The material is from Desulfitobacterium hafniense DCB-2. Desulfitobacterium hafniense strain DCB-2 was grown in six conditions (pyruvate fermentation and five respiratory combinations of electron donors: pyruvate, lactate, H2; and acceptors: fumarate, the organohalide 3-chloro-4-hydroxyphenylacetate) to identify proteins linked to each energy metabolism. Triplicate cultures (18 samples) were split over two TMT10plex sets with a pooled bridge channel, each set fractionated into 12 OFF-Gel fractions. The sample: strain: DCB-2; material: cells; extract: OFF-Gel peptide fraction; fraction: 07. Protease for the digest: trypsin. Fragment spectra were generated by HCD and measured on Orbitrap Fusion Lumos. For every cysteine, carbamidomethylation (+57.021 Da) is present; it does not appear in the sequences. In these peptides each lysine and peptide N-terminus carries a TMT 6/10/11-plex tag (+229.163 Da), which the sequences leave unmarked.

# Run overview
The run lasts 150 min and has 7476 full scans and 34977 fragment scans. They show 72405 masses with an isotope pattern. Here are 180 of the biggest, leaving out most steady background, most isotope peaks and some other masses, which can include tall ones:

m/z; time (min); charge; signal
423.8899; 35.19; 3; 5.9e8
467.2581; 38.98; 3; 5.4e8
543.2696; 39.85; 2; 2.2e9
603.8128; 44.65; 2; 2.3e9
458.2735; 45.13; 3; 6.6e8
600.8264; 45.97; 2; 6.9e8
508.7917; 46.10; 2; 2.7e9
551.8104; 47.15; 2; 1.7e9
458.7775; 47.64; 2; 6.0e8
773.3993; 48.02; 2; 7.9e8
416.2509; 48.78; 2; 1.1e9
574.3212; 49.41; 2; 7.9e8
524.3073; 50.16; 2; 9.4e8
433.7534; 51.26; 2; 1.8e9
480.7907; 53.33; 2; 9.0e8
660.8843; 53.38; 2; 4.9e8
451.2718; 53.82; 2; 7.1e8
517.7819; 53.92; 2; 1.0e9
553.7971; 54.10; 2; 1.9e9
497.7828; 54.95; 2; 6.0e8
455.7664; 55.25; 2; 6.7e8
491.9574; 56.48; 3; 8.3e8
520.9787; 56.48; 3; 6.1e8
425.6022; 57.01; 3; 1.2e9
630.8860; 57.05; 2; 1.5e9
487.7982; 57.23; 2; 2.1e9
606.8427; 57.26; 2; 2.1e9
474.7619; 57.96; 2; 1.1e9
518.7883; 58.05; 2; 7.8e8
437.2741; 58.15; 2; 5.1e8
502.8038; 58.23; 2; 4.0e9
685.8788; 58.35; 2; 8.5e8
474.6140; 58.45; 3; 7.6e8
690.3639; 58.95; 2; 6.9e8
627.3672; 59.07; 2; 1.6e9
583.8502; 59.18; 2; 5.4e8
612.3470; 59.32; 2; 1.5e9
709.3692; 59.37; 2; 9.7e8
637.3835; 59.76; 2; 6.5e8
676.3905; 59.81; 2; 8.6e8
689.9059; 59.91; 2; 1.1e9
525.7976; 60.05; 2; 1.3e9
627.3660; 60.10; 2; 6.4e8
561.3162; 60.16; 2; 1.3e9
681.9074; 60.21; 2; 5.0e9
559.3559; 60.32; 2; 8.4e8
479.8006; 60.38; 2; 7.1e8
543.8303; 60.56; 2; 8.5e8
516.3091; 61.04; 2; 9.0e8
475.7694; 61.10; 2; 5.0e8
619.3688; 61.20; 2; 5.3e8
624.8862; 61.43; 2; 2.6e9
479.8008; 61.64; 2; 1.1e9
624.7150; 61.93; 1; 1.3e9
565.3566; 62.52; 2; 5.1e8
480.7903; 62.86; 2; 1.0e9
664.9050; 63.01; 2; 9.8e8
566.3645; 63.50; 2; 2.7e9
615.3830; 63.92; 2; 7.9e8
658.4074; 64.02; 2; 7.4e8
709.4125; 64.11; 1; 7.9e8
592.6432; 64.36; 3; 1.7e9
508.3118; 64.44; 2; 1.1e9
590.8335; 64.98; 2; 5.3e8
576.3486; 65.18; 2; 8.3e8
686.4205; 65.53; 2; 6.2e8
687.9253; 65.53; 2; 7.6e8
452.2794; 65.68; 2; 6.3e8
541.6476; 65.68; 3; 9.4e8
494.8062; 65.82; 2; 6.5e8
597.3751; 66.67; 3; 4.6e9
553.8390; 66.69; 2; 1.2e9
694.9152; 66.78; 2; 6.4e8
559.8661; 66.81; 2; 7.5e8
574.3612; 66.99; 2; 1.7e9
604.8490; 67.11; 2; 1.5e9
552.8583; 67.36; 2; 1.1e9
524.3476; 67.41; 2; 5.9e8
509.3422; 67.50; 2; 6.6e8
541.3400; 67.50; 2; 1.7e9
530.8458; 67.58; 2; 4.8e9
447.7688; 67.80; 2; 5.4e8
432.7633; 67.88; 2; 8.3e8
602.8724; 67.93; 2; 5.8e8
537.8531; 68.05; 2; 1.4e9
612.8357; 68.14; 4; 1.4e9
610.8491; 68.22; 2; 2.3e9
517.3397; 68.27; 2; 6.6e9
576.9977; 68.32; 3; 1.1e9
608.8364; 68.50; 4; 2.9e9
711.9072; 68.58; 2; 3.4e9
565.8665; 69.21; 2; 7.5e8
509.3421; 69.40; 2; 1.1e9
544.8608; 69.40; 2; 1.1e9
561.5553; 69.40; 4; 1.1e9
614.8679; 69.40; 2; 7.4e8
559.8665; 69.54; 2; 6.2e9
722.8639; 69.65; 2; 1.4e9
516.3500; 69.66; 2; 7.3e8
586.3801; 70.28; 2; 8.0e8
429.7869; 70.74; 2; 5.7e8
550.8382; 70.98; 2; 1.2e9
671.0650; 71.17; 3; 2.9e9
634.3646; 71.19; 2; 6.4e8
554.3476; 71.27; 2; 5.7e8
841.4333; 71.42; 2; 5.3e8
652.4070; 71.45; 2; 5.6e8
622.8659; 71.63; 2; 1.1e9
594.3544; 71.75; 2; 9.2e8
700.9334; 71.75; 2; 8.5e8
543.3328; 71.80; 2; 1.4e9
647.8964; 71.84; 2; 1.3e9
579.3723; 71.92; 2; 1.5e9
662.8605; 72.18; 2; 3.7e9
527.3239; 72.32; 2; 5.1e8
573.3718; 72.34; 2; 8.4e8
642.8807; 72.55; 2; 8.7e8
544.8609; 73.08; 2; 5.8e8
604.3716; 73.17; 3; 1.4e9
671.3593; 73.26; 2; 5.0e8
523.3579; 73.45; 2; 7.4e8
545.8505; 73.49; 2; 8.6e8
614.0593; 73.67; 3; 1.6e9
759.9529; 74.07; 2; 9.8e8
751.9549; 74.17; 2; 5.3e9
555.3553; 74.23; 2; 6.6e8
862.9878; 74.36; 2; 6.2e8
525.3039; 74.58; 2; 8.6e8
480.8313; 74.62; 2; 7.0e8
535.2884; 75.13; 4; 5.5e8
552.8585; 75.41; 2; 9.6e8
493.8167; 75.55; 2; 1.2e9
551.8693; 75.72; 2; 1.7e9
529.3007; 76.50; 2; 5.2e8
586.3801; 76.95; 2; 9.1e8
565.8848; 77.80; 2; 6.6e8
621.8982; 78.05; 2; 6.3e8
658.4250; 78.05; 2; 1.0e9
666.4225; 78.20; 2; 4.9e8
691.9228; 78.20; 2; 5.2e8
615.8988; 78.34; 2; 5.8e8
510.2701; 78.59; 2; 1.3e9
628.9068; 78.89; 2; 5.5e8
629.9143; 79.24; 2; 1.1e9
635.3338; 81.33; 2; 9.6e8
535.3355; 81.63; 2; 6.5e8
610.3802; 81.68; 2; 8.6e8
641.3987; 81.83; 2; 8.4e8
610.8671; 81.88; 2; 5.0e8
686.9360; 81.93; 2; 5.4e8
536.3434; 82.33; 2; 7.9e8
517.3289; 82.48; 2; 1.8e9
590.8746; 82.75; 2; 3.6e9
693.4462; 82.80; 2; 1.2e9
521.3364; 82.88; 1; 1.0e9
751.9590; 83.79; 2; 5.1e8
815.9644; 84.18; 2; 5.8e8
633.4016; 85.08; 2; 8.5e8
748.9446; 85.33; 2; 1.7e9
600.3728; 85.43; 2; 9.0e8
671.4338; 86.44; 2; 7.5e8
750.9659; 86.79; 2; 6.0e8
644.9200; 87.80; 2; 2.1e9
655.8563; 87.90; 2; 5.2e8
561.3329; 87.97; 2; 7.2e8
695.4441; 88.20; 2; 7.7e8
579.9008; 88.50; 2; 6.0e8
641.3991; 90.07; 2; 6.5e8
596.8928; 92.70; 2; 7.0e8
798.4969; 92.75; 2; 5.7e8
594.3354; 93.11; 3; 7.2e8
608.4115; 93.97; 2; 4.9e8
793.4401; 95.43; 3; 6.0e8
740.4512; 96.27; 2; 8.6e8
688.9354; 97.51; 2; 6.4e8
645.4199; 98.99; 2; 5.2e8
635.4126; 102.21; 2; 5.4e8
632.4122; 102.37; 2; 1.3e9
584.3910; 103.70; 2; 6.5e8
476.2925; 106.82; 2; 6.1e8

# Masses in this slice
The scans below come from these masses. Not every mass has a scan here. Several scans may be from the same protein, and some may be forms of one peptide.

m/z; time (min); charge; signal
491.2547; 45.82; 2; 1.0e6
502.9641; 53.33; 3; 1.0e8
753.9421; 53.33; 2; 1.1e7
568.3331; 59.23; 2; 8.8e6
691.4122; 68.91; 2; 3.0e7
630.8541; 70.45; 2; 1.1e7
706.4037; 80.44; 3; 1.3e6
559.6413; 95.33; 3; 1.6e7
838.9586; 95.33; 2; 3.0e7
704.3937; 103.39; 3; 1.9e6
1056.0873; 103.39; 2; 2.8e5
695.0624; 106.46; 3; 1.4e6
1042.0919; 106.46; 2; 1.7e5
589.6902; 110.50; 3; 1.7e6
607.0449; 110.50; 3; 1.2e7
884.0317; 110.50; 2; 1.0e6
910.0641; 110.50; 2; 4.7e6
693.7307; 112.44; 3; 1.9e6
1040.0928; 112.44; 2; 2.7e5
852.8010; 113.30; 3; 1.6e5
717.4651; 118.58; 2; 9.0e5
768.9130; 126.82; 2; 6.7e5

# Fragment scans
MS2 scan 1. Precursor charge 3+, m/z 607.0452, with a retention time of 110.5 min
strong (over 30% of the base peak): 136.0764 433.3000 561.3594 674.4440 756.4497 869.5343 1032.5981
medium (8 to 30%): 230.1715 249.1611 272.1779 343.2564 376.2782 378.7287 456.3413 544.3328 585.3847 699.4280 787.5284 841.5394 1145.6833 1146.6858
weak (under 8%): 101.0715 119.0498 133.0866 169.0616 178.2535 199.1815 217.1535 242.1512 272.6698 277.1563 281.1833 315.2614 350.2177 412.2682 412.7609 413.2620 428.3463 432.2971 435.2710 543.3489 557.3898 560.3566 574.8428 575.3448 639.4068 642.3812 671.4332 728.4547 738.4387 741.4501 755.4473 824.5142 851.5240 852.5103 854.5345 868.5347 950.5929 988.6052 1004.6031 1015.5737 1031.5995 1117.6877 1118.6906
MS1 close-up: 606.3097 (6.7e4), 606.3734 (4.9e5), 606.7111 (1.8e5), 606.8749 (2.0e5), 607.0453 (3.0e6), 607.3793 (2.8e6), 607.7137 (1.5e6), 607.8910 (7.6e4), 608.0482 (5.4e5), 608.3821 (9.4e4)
Peak identities: 101.0715 (Q immonium); 136.0764 (Y immonium); 217.1535 (y2 2+); 230.1715 (cleaved tag); 242.1512 (internal IQ); 249.1611 (internal IY-CO); 272.6698 (y3-NH3 2+); 277.1563 (internal IY); 281.1833 (y3 2+); 315.2614 (a1); 343.2564 (b1); 376.2782 (y1); 428.3463 (a2); 433.3000 (y2); 456.3413 (b2); 543.3489 (y3-H2O); 544.3328 (y3-NH3); 557.3898 (a3); 561.3594 (y3); 585.3847 (b3); 671.4332 (a4); 674.4440 (y4); 699.4280 (b4); 728.4547 (a5); 738.4387 (b5-H2O); 756.4497 (b5); 787.5284 (y5); 841.5394 (a6); 851.5240 (b6-H2O); 852.5103 (b6-NH3); 869.5343 (b6); 950.5929 (y6); 1004.6031 (a7); 1015.5737 (b7-NH3); 1032.5981 (b7); 1117.6877 (a8); 1118.6906 (a8 isotope); 1145.6833 (b8); 1146.6858 (b8 isotope)
Matches:
  LIENGIYLIQGK (confidence 0.99)
Protein: Aconitate hydratase domain protein (Dhaf_1133, B8FZW9)

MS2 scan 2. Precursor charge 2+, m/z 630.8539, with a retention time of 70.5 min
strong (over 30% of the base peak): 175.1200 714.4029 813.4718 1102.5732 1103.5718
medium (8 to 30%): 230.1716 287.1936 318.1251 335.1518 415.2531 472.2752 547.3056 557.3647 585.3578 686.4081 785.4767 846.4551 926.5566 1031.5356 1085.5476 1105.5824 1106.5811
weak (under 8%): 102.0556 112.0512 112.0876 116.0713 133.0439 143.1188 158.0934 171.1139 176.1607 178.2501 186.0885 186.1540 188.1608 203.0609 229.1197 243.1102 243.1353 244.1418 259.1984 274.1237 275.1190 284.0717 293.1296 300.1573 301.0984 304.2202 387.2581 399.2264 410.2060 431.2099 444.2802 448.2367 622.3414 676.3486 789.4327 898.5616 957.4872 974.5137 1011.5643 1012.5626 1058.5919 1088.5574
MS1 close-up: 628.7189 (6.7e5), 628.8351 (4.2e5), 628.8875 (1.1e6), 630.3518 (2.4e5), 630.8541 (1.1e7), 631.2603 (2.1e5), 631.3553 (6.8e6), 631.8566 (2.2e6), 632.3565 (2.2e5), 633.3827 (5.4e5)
Peak identities: 102.0556 (E immonium); 112.0876 (R-NH3 immonium); 133.0439 (C(cam) immonium); 143.1188 (internal GL-CO); 158.0934 (y1-NH3); 171.1139 (internal GL); 175.1200 (y1); 186.0885 (internal QG); 229.1197 (internal EV); 230.1716 (cleaved tag); 243.1353 (internal LE); 259.1984 (a1); 274.1237 (internal IC); 287.1936 (b1); 300.1573 (internal GLE); 318.1251 (y2-NH3); 335.1518 (y2); 387.2581 (a2); 399.2264 (internal GLEV); 415.2531 (b2); 431.2099 (y3-NH3); 444.2802 (a3); 448.2367 (y3); 472.2752 (b3); 547.3056 (y4); 557.3647 (a4); 585.3578 (b4); 622.3414 (prec-NH3 2+); 676.3486 (y5); 686.4081 (a5); 714.4029 (b5); 785.4767 (a6); 789.4327 (y6); 813.4718 (b6); 846.4551 (y7); 898.5616 (a7); 926.5566 (b7); 957.4872 (y8-NH3); 974.5137 (y8)
Matches:
  GQGLEVICR (confidence 0.99)
Protein: phosphoribosylaminoimidazolesuccinocarboxamide synthase (Dhaf_0799, B8FWX6)

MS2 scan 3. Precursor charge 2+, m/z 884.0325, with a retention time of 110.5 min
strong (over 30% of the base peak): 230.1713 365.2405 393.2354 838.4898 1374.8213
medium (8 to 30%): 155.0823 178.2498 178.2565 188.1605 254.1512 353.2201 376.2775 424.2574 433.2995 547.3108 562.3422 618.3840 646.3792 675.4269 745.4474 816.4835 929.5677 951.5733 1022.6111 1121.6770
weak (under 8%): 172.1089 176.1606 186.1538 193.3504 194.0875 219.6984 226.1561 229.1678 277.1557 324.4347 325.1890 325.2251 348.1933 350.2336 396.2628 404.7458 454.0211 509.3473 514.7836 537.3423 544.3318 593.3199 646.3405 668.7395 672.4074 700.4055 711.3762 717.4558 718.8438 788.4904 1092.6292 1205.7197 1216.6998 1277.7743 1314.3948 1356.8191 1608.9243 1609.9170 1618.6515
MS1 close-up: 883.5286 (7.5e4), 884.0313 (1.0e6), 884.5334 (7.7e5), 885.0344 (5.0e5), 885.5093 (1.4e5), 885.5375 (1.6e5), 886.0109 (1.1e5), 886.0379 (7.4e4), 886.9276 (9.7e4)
Peak identities: 155.0823 (internal PG); 230.1713 (cleaved tag); 254.1512 (internal PGV); 277.1557 (internal IY); 348.1933 (internal AIY); 353.2201 (internal PGVV); 365.2405 (a1); 376.2775 (y1); 393.2354 (b1); 424.2574 (internal PGVVA); 433.2995 (y2); 537.3423 (internal PGVVAI); 544.3318 (y3-H2O); 547.3108 (b3); 562.3422 (y3); 618.3840 (a4); 646.3792 (b4); 675.4269 (y4); 717.4558 (a5); 745.4474 (b5); 788.4904 (a6); 816.4835 (b6); 838.4898 (y5); 929.5677 (b7); 951.5733 (y6); 1022.6111 (y7); 1092.6292 (b8); 1121.6770 (y8); 1205.7197 (b9); 1277.7743 (y10); 1356.8191 (y11-H2O); 1374.8213 (y11)
Matches:
  YPGVVAIYLEGK (confidence 0.99)
Protein: Aconitate hydratase domain protein (Dhaf_1133, B8FZW9)

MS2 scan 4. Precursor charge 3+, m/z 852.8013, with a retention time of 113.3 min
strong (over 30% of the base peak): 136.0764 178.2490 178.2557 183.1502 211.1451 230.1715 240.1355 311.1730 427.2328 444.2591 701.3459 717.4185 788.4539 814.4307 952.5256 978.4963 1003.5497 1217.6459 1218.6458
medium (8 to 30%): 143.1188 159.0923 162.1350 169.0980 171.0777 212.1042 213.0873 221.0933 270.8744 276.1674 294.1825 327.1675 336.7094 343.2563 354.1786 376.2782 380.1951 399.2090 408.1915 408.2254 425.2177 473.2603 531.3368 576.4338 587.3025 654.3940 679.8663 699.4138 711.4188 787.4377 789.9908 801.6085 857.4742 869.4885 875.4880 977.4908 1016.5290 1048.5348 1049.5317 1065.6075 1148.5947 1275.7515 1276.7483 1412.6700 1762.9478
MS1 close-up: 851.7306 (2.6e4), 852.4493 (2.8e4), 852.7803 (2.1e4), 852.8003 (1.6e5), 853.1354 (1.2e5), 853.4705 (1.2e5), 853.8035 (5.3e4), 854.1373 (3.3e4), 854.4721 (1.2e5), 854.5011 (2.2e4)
Peak identities: 159.0923 (W immonium); 230.1715 (cleaved tag); 276.1674 (y2); 343.2563 (b1); 427.2328 (y4-NH3); 444.2591 (y4); 531.3368 (b3); 654.3940 (y6); 699.4138 (b4-H2O); 711.4188 (y7); 717.4185 (b4); 788.4539 (b5); 857.4742 (b6-H2O); 869.4885 (y9); 875.4880 (b6); 952.5256 (y10-CH4SO); 1003.5497 (b8); 1016.5290 (y10); 1048.5348 (y21-NH3 2+); 1065.6075 (y11-CH4SO); 1217.6459 (b10); 1218.6458 (b10 isotope); 1275.7515 (y13-CH4SO)
Matches:
  ITSWASAGVDPLIM(+15.99)GTGPIPATR (confidence 0.99)
Protein: Acetyl-CoA acetyltransferase (Dhaf_2857, B8FXG1)

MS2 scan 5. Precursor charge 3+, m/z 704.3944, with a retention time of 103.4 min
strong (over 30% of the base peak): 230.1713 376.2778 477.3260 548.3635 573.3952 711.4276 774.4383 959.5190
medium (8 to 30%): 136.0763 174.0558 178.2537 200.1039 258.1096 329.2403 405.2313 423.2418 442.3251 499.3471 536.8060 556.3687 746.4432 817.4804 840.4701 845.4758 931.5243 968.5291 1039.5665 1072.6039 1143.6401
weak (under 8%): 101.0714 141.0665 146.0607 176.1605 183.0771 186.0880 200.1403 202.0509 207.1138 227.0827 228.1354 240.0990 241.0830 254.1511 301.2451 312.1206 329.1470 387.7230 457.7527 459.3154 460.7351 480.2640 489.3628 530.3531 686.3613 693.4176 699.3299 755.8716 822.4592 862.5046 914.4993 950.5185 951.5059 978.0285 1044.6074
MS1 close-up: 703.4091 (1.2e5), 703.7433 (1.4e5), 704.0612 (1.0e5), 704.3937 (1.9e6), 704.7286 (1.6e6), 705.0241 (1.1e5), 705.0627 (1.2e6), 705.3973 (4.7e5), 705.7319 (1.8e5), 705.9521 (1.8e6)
Peak identities: 101.0714 (Q immonium); 136.0763 (Y immonium); 186.0880 (internal AN); 200.1039 (internal AQ); 200.1403 (internal NI-CO); 228.1354 (internal NI); 230.1713 (cleaved tag); 240.0990 (internal QE-H2O); 258.1096 (internal QE); 301.2451 (a1); 329.1470 (internal AQE); 329.2403 (b1); 376.2778 (y1); 442.3251 (b2); 459.3154 (y2-H2O); 477.3260 (y2); 499.3471 (b3); 530.3531 (y3-H2O); 548.3635 (y3); 556.3687 (b4); 693.4176 (y4-H2O); 711.4276 (y4); 746.4432 (a5); 774.4383 (b5); 817.4804 (a6); 822.4592 (y5-H2O); 840.4701 (y5); 845.4758 (b6); 931.5243 (a7); 950.5185 (y6-H2O); 951.5059 (y6-NH3); 959.5190 (b7); 968.5291 (y6); 1039.5665 (y7); 1044.6074 (a8); 1072.6039 (b8); 1143.6401 (b9)
Matches:
  VLGGW(+31.99)ANIAQEYATK (confidence 0.90)
Protein: Aconitate hydratase domain protein (Dhaf_1133, B8FZW9)

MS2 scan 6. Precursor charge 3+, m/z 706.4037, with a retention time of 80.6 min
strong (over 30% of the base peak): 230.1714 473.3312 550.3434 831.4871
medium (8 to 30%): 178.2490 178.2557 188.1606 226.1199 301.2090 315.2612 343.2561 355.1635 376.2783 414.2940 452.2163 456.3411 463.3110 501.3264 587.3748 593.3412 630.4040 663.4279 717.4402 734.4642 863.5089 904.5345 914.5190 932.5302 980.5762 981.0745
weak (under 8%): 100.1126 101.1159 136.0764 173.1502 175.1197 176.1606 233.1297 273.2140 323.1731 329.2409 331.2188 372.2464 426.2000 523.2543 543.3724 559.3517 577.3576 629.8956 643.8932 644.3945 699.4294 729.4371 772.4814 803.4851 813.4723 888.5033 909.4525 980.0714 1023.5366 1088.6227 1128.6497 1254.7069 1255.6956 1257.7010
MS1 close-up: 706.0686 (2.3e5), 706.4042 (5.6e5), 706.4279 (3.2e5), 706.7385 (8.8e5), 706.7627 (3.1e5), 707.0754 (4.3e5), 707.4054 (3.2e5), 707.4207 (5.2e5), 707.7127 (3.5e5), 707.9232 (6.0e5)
Peak identities: 230.1714 (cleaved tag); 315.2612 (a1); 323.1731 (internal PPQ); 343.2561 (b1); 355.1635 (internal PQE); 376.2783 (y1); 426.2000 (internal PQEA); 452.2163 (internal PPQE); 456.3411 (b2); 463.3110 (y2); 523.2543 (internal PPQEA); 543.3724 (b3); 550.3434 (y3); 593.3412 (y9 2+); 630.4040 (b4); 663.4279 (y4); 699.4294 (b5-H2O); 717.4402 (b5); 734.4642 (y5); 803.4851 (a6); 813.4723 (b6-H2O); 831.4871 (b6); 863.5089 (y6); 904.5345 (a7); 914.5190 (b7-H2O); 932.5302 (b7); 1088.6227 (y8); 1254.7069 (b10)
Matches:
  IISSSNTPPQEAISSK (confidence 0.99)
Protein: PAS modulated sigma54 specific transcriptional regulator, Fis family (Dhaf_1727, B8FPV9)

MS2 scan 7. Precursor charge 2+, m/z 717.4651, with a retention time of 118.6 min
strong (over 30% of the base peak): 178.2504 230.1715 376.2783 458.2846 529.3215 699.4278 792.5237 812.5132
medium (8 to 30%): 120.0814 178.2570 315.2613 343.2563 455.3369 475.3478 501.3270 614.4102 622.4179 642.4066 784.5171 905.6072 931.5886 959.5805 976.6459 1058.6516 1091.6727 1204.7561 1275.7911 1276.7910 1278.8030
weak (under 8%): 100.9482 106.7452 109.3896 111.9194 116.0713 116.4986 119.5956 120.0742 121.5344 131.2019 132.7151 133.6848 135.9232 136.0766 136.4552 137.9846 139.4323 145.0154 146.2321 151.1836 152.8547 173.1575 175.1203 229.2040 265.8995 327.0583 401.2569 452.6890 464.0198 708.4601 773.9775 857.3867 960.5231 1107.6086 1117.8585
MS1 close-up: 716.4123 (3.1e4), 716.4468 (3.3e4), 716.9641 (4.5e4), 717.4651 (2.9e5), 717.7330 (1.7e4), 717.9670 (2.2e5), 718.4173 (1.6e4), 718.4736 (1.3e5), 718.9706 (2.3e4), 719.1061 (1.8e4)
Peak identities: 120.0814 (F immonium); 230.1715 (cleaved tag); 315.2613 (a1); 343.2563 (b1); 376.2783 (y1); 458.2846 (b2); 475.3478 (y2); 501.3270 (a3); 529.3215 (b3); 614.4102 (a4); 622.4179 (y3); 642.4066 (b4); 699.4278 (b5); 708.4601 (prec-H2O 2+); 784.5171 (a6); 792.5237 (y5); 812.5132 (b6); 905.6072 (y6); 931.5886 (a7); 959.5805 (b7); 976.6459 (y7); 1058.6516 (b8); 1091.6727 (y8)
Matches:
  LDAIGLFVK (confidence 0.99)
Protein: Glyoxalase/bleomycin resistance protein/dioxygenase (Dhaf_2493, B8FUA7)

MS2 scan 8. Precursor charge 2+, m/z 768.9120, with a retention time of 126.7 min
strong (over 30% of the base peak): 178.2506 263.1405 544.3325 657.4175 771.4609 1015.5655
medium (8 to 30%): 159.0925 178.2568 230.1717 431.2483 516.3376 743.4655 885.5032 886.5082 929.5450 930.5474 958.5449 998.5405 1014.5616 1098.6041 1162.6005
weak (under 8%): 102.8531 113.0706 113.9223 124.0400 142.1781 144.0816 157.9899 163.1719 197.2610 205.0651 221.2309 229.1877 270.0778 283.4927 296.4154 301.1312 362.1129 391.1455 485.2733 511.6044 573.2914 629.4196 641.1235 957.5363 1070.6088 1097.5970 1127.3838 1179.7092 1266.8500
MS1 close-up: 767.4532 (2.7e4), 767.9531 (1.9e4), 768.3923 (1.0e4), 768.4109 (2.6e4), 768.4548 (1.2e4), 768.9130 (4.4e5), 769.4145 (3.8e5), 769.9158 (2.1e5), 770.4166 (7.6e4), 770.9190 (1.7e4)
Peak identities: 159.0925 (W immonium); 205.0651 (internal GM(+15.99)); 230.1717 (cleaved tag); 263.1405 (y2); 301.1312 (internal NW); 391.1455 (internal WGM(+15.99)); 431.2483 (b2); 516.3376 (a3); 544.3325 (b3); 629.4196 (a4); 657.4175 (b4); 743.4655 (a5); 771.4609 (b5); 929.5450 (a6); 930.5474 (a6 isotope); 957.5363 (b6); 1014.5616 (b7); 1097.5970 (b8-CH4SO)
Matches:
  SNLINWGM(+15.99)LPF (confidence 0.99)
Protein: Aconitate hydratase domain protein (Dhaf_1133, B8FZW9)

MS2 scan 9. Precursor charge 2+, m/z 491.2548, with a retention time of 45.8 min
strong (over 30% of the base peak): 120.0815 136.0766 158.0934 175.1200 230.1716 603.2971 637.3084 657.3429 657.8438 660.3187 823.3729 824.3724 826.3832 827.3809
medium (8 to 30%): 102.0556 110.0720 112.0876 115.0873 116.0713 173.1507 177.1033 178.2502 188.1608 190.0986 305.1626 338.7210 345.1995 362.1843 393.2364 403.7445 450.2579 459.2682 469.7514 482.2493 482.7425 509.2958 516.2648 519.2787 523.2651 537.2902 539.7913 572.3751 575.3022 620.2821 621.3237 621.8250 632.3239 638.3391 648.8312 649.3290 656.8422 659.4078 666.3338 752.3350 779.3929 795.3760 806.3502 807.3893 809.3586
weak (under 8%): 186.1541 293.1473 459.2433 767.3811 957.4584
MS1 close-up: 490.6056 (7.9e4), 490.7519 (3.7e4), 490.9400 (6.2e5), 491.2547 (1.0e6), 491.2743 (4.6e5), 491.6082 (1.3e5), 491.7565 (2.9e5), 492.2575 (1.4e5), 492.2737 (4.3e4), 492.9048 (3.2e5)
Peak identities: 112.0876 (R-NH3 immonium); 120.0815 (F immonium); 158.0934 (y1-NH3); 175.1200 (y1); 230.1716 (cleaved tag); 305.1626 (y2-NH3); 345.1995 (b1); 362.1843 (y3-NH3); 459.2433 (b2); 482.2493 (prec-H2O 2+); 482.7425 (prec-NH3 2+); 516.2648 (b3); 523.2651 (y5); 575.3022 (a4); 603.2971 (b4); 620.2821 (y6-NH3); 632.3239 (a5); 637.3084 (y6); 660.3187 (b5); 779.3929 (a6); 807.3893 (b6)
Matches:
  DNGSGFR (confidence 0.99)
Protein: Putative anti-sigma regulatory factor, serine/threonine protein kinase (Dhaf_4432, B8FVN5)

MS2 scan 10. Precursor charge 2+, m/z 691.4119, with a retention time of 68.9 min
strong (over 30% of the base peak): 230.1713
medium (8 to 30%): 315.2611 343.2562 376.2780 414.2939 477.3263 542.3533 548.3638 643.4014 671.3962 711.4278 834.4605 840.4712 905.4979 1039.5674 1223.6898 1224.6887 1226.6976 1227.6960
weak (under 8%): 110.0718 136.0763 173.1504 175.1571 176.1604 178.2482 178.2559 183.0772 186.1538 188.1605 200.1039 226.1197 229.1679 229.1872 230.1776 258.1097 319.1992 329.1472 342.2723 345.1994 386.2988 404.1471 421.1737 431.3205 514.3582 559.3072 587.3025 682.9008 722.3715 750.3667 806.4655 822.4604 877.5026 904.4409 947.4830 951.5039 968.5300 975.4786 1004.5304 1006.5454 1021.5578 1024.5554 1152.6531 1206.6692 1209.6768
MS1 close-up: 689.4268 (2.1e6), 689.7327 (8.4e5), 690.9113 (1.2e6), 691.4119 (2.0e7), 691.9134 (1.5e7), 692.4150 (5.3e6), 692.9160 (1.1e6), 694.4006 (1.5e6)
Relative to scan 5, this peptide measures about 729.35 Da lighter. Shared peaks include that scan's y1, y2, y3, y4, y5, y6 and y7. Moved by the same mass: that scan's b8 to 343.2562 (b1 here), b9 to 414.2939 (b2 here).
Peak identities: 136.0763 (Y immonium); 200.1039 (internal AQ); 230.1713 (cleaved tag); 258.1097 (internal QE); 315.2611 (a1); 329.1472 (internal AQE); 343.2562 (b1); 376.2780 (y1); 386.2988 (a2); 414.2939 (b2); 421.1737 (internal QEY); 477.3263 (y2); 514.3582 (a3); 542.3533 (b3); 548.3638 (y3); 643.4014 (a4); 671.3962 (b4); 682.9008 (prec-NH3 2+); 711.4278 (y4); 806.4655 (a5); 822.4604 (y5-H2O); 834.4605 (b5); 840.4712 (y5); 877.5026 (a6); 905.4979 (b6); 951.5039 (y6-NH3); 968.5300 (y6); 1006.5454 (b7); 1021.5578 (y7-H2O); 1039.5674 (y7)
Matches:
  IAQEYATK (confidence 0.99)
Protein: Aconitate hydratase domain protein (Dhaf_1133, B8FZW9)

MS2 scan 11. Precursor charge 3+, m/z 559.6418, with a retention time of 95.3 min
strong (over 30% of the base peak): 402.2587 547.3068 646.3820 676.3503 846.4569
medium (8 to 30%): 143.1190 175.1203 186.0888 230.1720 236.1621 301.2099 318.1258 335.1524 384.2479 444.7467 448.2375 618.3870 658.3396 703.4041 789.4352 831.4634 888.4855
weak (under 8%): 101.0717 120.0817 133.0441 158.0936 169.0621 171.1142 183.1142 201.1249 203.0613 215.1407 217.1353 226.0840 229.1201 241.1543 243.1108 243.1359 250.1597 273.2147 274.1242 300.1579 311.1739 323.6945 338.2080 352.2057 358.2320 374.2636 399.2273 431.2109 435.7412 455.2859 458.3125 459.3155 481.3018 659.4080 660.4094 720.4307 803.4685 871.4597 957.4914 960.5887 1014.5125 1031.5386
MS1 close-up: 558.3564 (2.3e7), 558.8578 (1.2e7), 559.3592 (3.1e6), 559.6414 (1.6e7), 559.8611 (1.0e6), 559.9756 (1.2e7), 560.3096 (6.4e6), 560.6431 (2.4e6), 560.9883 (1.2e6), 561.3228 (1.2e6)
Against scan 2, this peptide measures about 416.21 Da heavier. Shared peaks include that scan's y1, y2, y3, y4, y5, y6 and y7. Shifted by that mass: that scan's b1 to 703.4041 (b5 here), b2 to 831.4634 (b6 here), b3 to 888.4855 (b7 here).
Peak identities: 101.0717 (Q immonium); 120.0817 (F immonium); 133.0441 (C(cam) immonium); 143.1190 (internal GL-CO); 158.0936 (y1-NH3); 171.1142 (internal GL); 175.1203 (y1); 186.0888 (internal GQ); 201.1249 (internal EV-CO); 215.1407 (internal LE-CO); 229.1201 (internal EV); 230.1720 (cleaved tag); 243.1108 (internal GQG); 243.1359 (internal LE); 273.2147 (a1); 274.1242 (internal IC); 300.1579 (internal GLE); 301.2099 (b1); 318.1258 (y2-NH3); 335.1524 (y2); 374.2636 (a2); 384.2479 (b2-H2O); 399.2273 (internal GLEV); 402.2587 (b2); 431.2109 (y3-NH3); 448.2375 (y3); 481.3018 (b3-H2O); 547.3068 (y4); 618.3870 (a4); 646.3820 (b4); 658.3396 (y5-H2O); 676.3503 (y5); 703.4041 (b5); 789.4352 (y6); 803.4685 (a6); 831.4634 (b6); 846.4569 (y7); 871.4597 (b7-NH3); 888.4855 (b7); 957.4914 (y8-NH3); 1014.5125 (y9-NH3); 1031.5386 (y9)
Matches:
  ATPFGQGLEVICR (confidence 0.99)
Protein: phosphoribosylaminoimidazolesuccinocarboxamide synthase (Dhaf_0799, B8FWX6)

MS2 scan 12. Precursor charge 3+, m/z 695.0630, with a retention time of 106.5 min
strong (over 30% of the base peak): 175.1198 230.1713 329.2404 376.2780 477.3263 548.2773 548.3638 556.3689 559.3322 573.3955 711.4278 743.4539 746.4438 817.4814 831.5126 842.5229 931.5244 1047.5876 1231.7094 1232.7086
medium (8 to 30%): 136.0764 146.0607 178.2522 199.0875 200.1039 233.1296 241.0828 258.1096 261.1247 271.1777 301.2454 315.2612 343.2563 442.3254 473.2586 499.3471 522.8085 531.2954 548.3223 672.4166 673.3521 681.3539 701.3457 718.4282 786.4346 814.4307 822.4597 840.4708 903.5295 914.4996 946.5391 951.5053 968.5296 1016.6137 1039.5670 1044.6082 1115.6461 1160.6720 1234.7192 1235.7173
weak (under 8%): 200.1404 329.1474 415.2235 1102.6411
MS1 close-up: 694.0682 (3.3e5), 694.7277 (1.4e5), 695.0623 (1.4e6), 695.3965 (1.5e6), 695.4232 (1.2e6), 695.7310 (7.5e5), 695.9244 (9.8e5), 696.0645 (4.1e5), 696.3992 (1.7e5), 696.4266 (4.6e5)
Compared with scan 5, the neutral mass is about 27.99 Da lighter. Shared peaks include that scan's b4, y1, y2, y3, y4, y5, y6 and y7. Moved by the same mass: scan 5's b5 to 746.4438, b6 to 817.4814, b7 to 931.5244, b8 to 1044.6082, b9 to 1115.6461.
Peak identities: 136.0764 (Y immonium); 200.1039 (internal AQ); 230.1713 (cleaved tag); 258.1096 (internal QE); 301.2454 (a1); 329.1474 (internal AQE); 329.2404 (b1); 376.2780 (y1); 442.3254 (b2); 477.3263 (y2); 499.3471 (b3); 548.3638 (y3); 556.3689 (b4); 711.4278 (y4); 746.4438 (b5); 817.4814 (b6); 822.4597 (y5-H2O); 840.4708 (y5); 903.5295 (a7); 914.4996 (b7-NH3); 931.5244 (b7); 951.5053 (y6-NH3); 968.5296 (y6); 1016.6137 (a8); 1039.5670 (y7); 1044.6082 (b8); 1115.6461 (b9)
Matches:
  VLGGW(+3.99)ANIAQEYATK (confidence 0.90)
Protein: Aconitate hydratase domain protein (Dhaf_1133, B8FZW9)

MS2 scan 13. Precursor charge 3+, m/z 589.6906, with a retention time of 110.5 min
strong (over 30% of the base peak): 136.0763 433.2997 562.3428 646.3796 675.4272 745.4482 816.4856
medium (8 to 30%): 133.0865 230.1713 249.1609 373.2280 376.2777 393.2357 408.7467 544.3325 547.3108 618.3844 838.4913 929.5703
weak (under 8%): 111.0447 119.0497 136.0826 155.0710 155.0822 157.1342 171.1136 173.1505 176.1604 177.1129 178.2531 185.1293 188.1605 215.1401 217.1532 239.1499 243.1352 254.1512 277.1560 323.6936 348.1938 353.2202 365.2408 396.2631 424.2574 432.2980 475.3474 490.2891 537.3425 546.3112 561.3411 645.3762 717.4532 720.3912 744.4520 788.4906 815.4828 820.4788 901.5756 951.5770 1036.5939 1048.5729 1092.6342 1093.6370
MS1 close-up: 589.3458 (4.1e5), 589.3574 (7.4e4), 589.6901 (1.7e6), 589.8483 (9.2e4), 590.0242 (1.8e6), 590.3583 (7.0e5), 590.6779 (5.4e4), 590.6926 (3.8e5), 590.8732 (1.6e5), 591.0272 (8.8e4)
The same neutral mass as scan 3, in a different charge state and at about the same time. Shared peaks include that scan's b7, b8, y1, y2, y3, y4, y5 and y6.
Peak identities: 136.0763 (Y immonium); 155.0822 (internal PG); 157.1342 (internal AI-CO); 171.1136 (internal VA); 185.1293 (internal AI); 215.1401 (internal LE-CO); 217.1532 (y2 2+); 230.1713 (cleaved tag); 243.1352 (internal LE); 249.1609 (internal IY-CO); 254.1512 (internal PGV); 277.1560 (internal IY); 348.1938 (internal AIY); 353.2202 (internal PGVV); 365.2408 (a1); 376.2777 (y1); 393.2357 (b1); 424.2574 (internal PGVVA); 433.2997 (y2); 490.2891 (b2); 537.3425 (internal PGVVAI); 544.3325 (y3-H2O); 547.3108 (b3); 561.3411 (y8 2+); 562.3428 (y3); 618.3844 (a4); 646.3796 (b4); 675.4272 (y4); 717.4532 (a5); 745.4482 (b5); 788.4906 (a6); 816.4856 (b6); 820.4788 (y5-H2O); 838.4913 (y5); 901.5756 (a7); 929.5703 (b7); 951.5770 (y6); 1092.6342 (b8); 1093.6370 (b8 isotope)
Matches:
  YPGVVAIYLEGK (confidence 0.99)
Protein: Aconitate hydratase domain protein (Dhaf_1133, B8FZW9)

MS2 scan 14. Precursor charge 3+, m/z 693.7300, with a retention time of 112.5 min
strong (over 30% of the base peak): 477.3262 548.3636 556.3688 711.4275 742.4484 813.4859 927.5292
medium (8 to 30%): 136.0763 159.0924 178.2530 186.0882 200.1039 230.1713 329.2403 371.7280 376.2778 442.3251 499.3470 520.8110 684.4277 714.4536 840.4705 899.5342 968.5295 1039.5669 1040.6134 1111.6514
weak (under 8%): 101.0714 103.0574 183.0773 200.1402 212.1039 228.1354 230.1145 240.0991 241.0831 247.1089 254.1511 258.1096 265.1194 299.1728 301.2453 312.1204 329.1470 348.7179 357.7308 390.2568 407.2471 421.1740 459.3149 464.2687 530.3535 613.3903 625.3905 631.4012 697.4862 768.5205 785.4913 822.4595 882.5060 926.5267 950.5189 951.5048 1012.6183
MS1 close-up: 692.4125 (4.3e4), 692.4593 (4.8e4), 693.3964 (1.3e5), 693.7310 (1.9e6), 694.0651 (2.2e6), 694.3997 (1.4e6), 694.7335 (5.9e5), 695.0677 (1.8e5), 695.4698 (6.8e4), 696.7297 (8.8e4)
Relative to scan 12, the neutral mass is about 4.00 Da lighter. Recurring here: scan 12's b4, y1, y2, y3, y4, y5, y6 and y7. Moved by the same mass: that scan's b5 to 742.4484, b6 to 813.4859, b7 to 927.5292, b8 to 1040.6134, b9 to 1111.6514.
Peak identities: 101.0714 (Q immonium); 136.0763 (Y immonium); 159.0924 (W immonium); 186.0882 (internal AN); 200.1039 (internal AQ); 200.1402 (internal NI-CO); 228.1354 (internal NI); 230.1145 (internal QE-CO); 230.1713 (cleaved tag); 240.0991 (internal QE-H2O); 258.1096 (internal QE); 299.1728 (internal ANI); 301.2453 (a1); 329.1470 (internal AQE); 329.2403 (b1); 376.2778 (y1); 421.1740 (internal QEY); 442.3251 (b2); 459.3149 (y2-H2O); 477.3262 (y2); 499.3470 (b3); 530.3535 (y3-H2O); 548.3636 (y3); 556.3688 (b4); 711.4275 (y4); 714.4536 (a5); 742.4484 (b5); 785.4913 (a6); 813.4859 (b6); 822.4595 (y5-H2O); 840.4705 (y5); 899.5342 (a7); 927.5292 (b7); 950.5189 (y6-H2O); 951.5048 (y6-NH3); 968.5295 (y6); 1012.6183 (a8); 1039.5669 (y7); 1040.6134 (b8); 1111.6514 (b9)
Matches:
  VLGGWANIAQEYATK (confidence 0.99)
Protein: Aconitate hydratase domain protein (Dhaf_1133, B8FZW9)

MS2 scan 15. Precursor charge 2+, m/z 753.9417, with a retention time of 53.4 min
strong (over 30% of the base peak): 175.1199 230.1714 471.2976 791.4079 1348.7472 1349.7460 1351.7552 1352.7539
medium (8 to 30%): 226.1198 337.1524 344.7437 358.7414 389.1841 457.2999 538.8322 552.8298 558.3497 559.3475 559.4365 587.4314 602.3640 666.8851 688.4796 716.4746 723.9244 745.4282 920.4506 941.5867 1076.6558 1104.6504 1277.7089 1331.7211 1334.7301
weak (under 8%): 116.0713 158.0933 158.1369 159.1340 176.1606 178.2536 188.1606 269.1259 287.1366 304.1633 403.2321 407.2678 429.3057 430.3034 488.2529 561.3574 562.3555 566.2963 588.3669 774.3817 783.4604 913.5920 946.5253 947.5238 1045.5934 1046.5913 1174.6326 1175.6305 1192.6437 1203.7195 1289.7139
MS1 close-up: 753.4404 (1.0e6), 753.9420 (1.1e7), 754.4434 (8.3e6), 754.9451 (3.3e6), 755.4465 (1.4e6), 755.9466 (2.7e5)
Peak identities: 158.0933 (y1-NH3); 175.1199 (y1); 230.1714 (cleaved tag); 287.1366 (y2-NH3); 304.1633 (y2); 389.1841 (internal PQY); 403.2321 (y3); 471.2976 (b4 2+); 488.2529 (internal PQYV); 552.8298 (b5 2+); 559.4365 (a1); 566.2963 (y4); 587.4314 (b1); 602.3640 (b6 2+); 666.8851 (b7 2+); 688.4796 (a2); 716.4746 (b2); 745.4282 (prec-NH3 2+); 774.3817 (y6-NH3); 791.4079 (y6); 913.5920 (a4); 920.4506 (y7); 941.5867 (b4); 1076.6558 (a5); 1104.6504 (b5); 1203.7195 (b6)
Matches:
  KEPQYVER (confidence 0.99)
Protein: Aconitate hydratase domain protein (Dhaf_1133, B8FZW9)

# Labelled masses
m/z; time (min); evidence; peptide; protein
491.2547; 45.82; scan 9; DNGSGFR; Putative anti-sigma regulatory factor, serine/threonine protein kinase (B8FVN5)
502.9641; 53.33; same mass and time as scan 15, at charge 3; KEPQYVER; Aconitate hydratase domain protein (B8FZW9)
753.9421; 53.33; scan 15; KEPQYVER; Aconitate hydratase domain protein (B8FZW9)
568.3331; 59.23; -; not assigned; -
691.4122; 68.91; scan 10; IAQEYATK; Aconitate hydratase domain protein (B8FZW9)
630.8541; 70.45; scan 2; GQGLEVICR; phosphoribosylaminoimidazolesuccinocarboxamide synthase (B8FWX6)
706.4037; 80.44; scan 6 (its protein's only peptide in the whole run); IISSSNTPPQEAISSK; PAS modulated sigma54 specific transcriptional regulator, Fis family (B8FPV9) (rests on one peptide)
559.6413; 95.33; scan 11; ATPFGQGLEVICR; phosphoribosylaminoimidazolesuccinocarboxamide synthase (B8FWX6)
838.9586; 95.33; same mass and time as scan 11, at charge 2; ATPFGQGLEVICR; phosphoribosylaminoimidazolesuccinocarboxamide synthase (B8FWX6)
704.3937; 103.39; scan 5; VLGGW(+31.99)ANIAQEYATK; Aconitate hydratase domain protein (B8FZW9)
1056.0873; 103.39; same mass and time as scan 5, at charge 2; VLGGW(+31.99)ANIAQEYATK; Aconitate hydratase domain protein (B8FZW9)
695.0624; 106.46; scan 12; VLGGW(+3.99)ANIAQEYATK; Aconitate hydratase domain protein (B8FZW9)
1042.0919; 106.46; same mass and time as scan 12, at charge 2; VLGGW(+3.99)ANIAQEYATK; Aconitate hydratase domain protein (B8FZW9)
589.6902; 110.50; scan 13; YPGVVAIYLEGK; Aconitate hydratase domain protein (B8FZW9)
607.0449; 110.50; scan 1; LIENGIYLIQGK; Aconitate hydratase domain protein (B8FZW9)
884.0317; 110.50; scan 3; YPGVVAIYLEGK; Aconitate hydratase domain protein (B8FZW9)
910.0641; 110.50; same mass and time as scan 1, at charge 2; LIENGIYLIQGK; Aconitate hydratase domain protein (B8FZW9)
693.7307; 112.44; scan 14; VLGGWANIAQEYATK; Aconitate hydratase domain protein (B8FZW9)
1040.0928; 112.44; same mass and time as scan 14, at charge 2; VLGGWANIAQEYATK; Aconitate hydratase domain protein (B8FZW9)
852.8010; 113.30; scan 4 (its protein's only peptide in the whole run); ITSWASAGVDPLIM(+15.99)GTGPIPATR; Acetyl-CoA acetyltransferase (B8FXG1) (rests on one peptide)
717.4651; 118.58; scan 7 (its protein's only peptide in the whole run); LDAIGLFVK; Glyoxalase/bleomycin resistance protein/dioxygenase (B8FUA7) (rests on one peptide)
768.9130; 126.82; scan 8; SNLINWGM(+15.99)LPF; Aconitate hydratase domain protein (B8FZW9)

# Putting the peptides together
- Scans 1, 3, 5, 8, 10, 12, 13, 14 and 15: 6 peptides of Aconitate hydratase domain protein (Dhaf_1133, B8FZW9). These scans cover residues 4-15, 200-211, 598-605, 683-697 and 701-711 of its 783 residues.
- Scans 2 and 11: 2 peptides of phosphoribosylaminoimidazolesuccinocarboxamide synthase (Dhaf_0799, B8FWX6). These scans cover residues 88-100 of its 226 residues.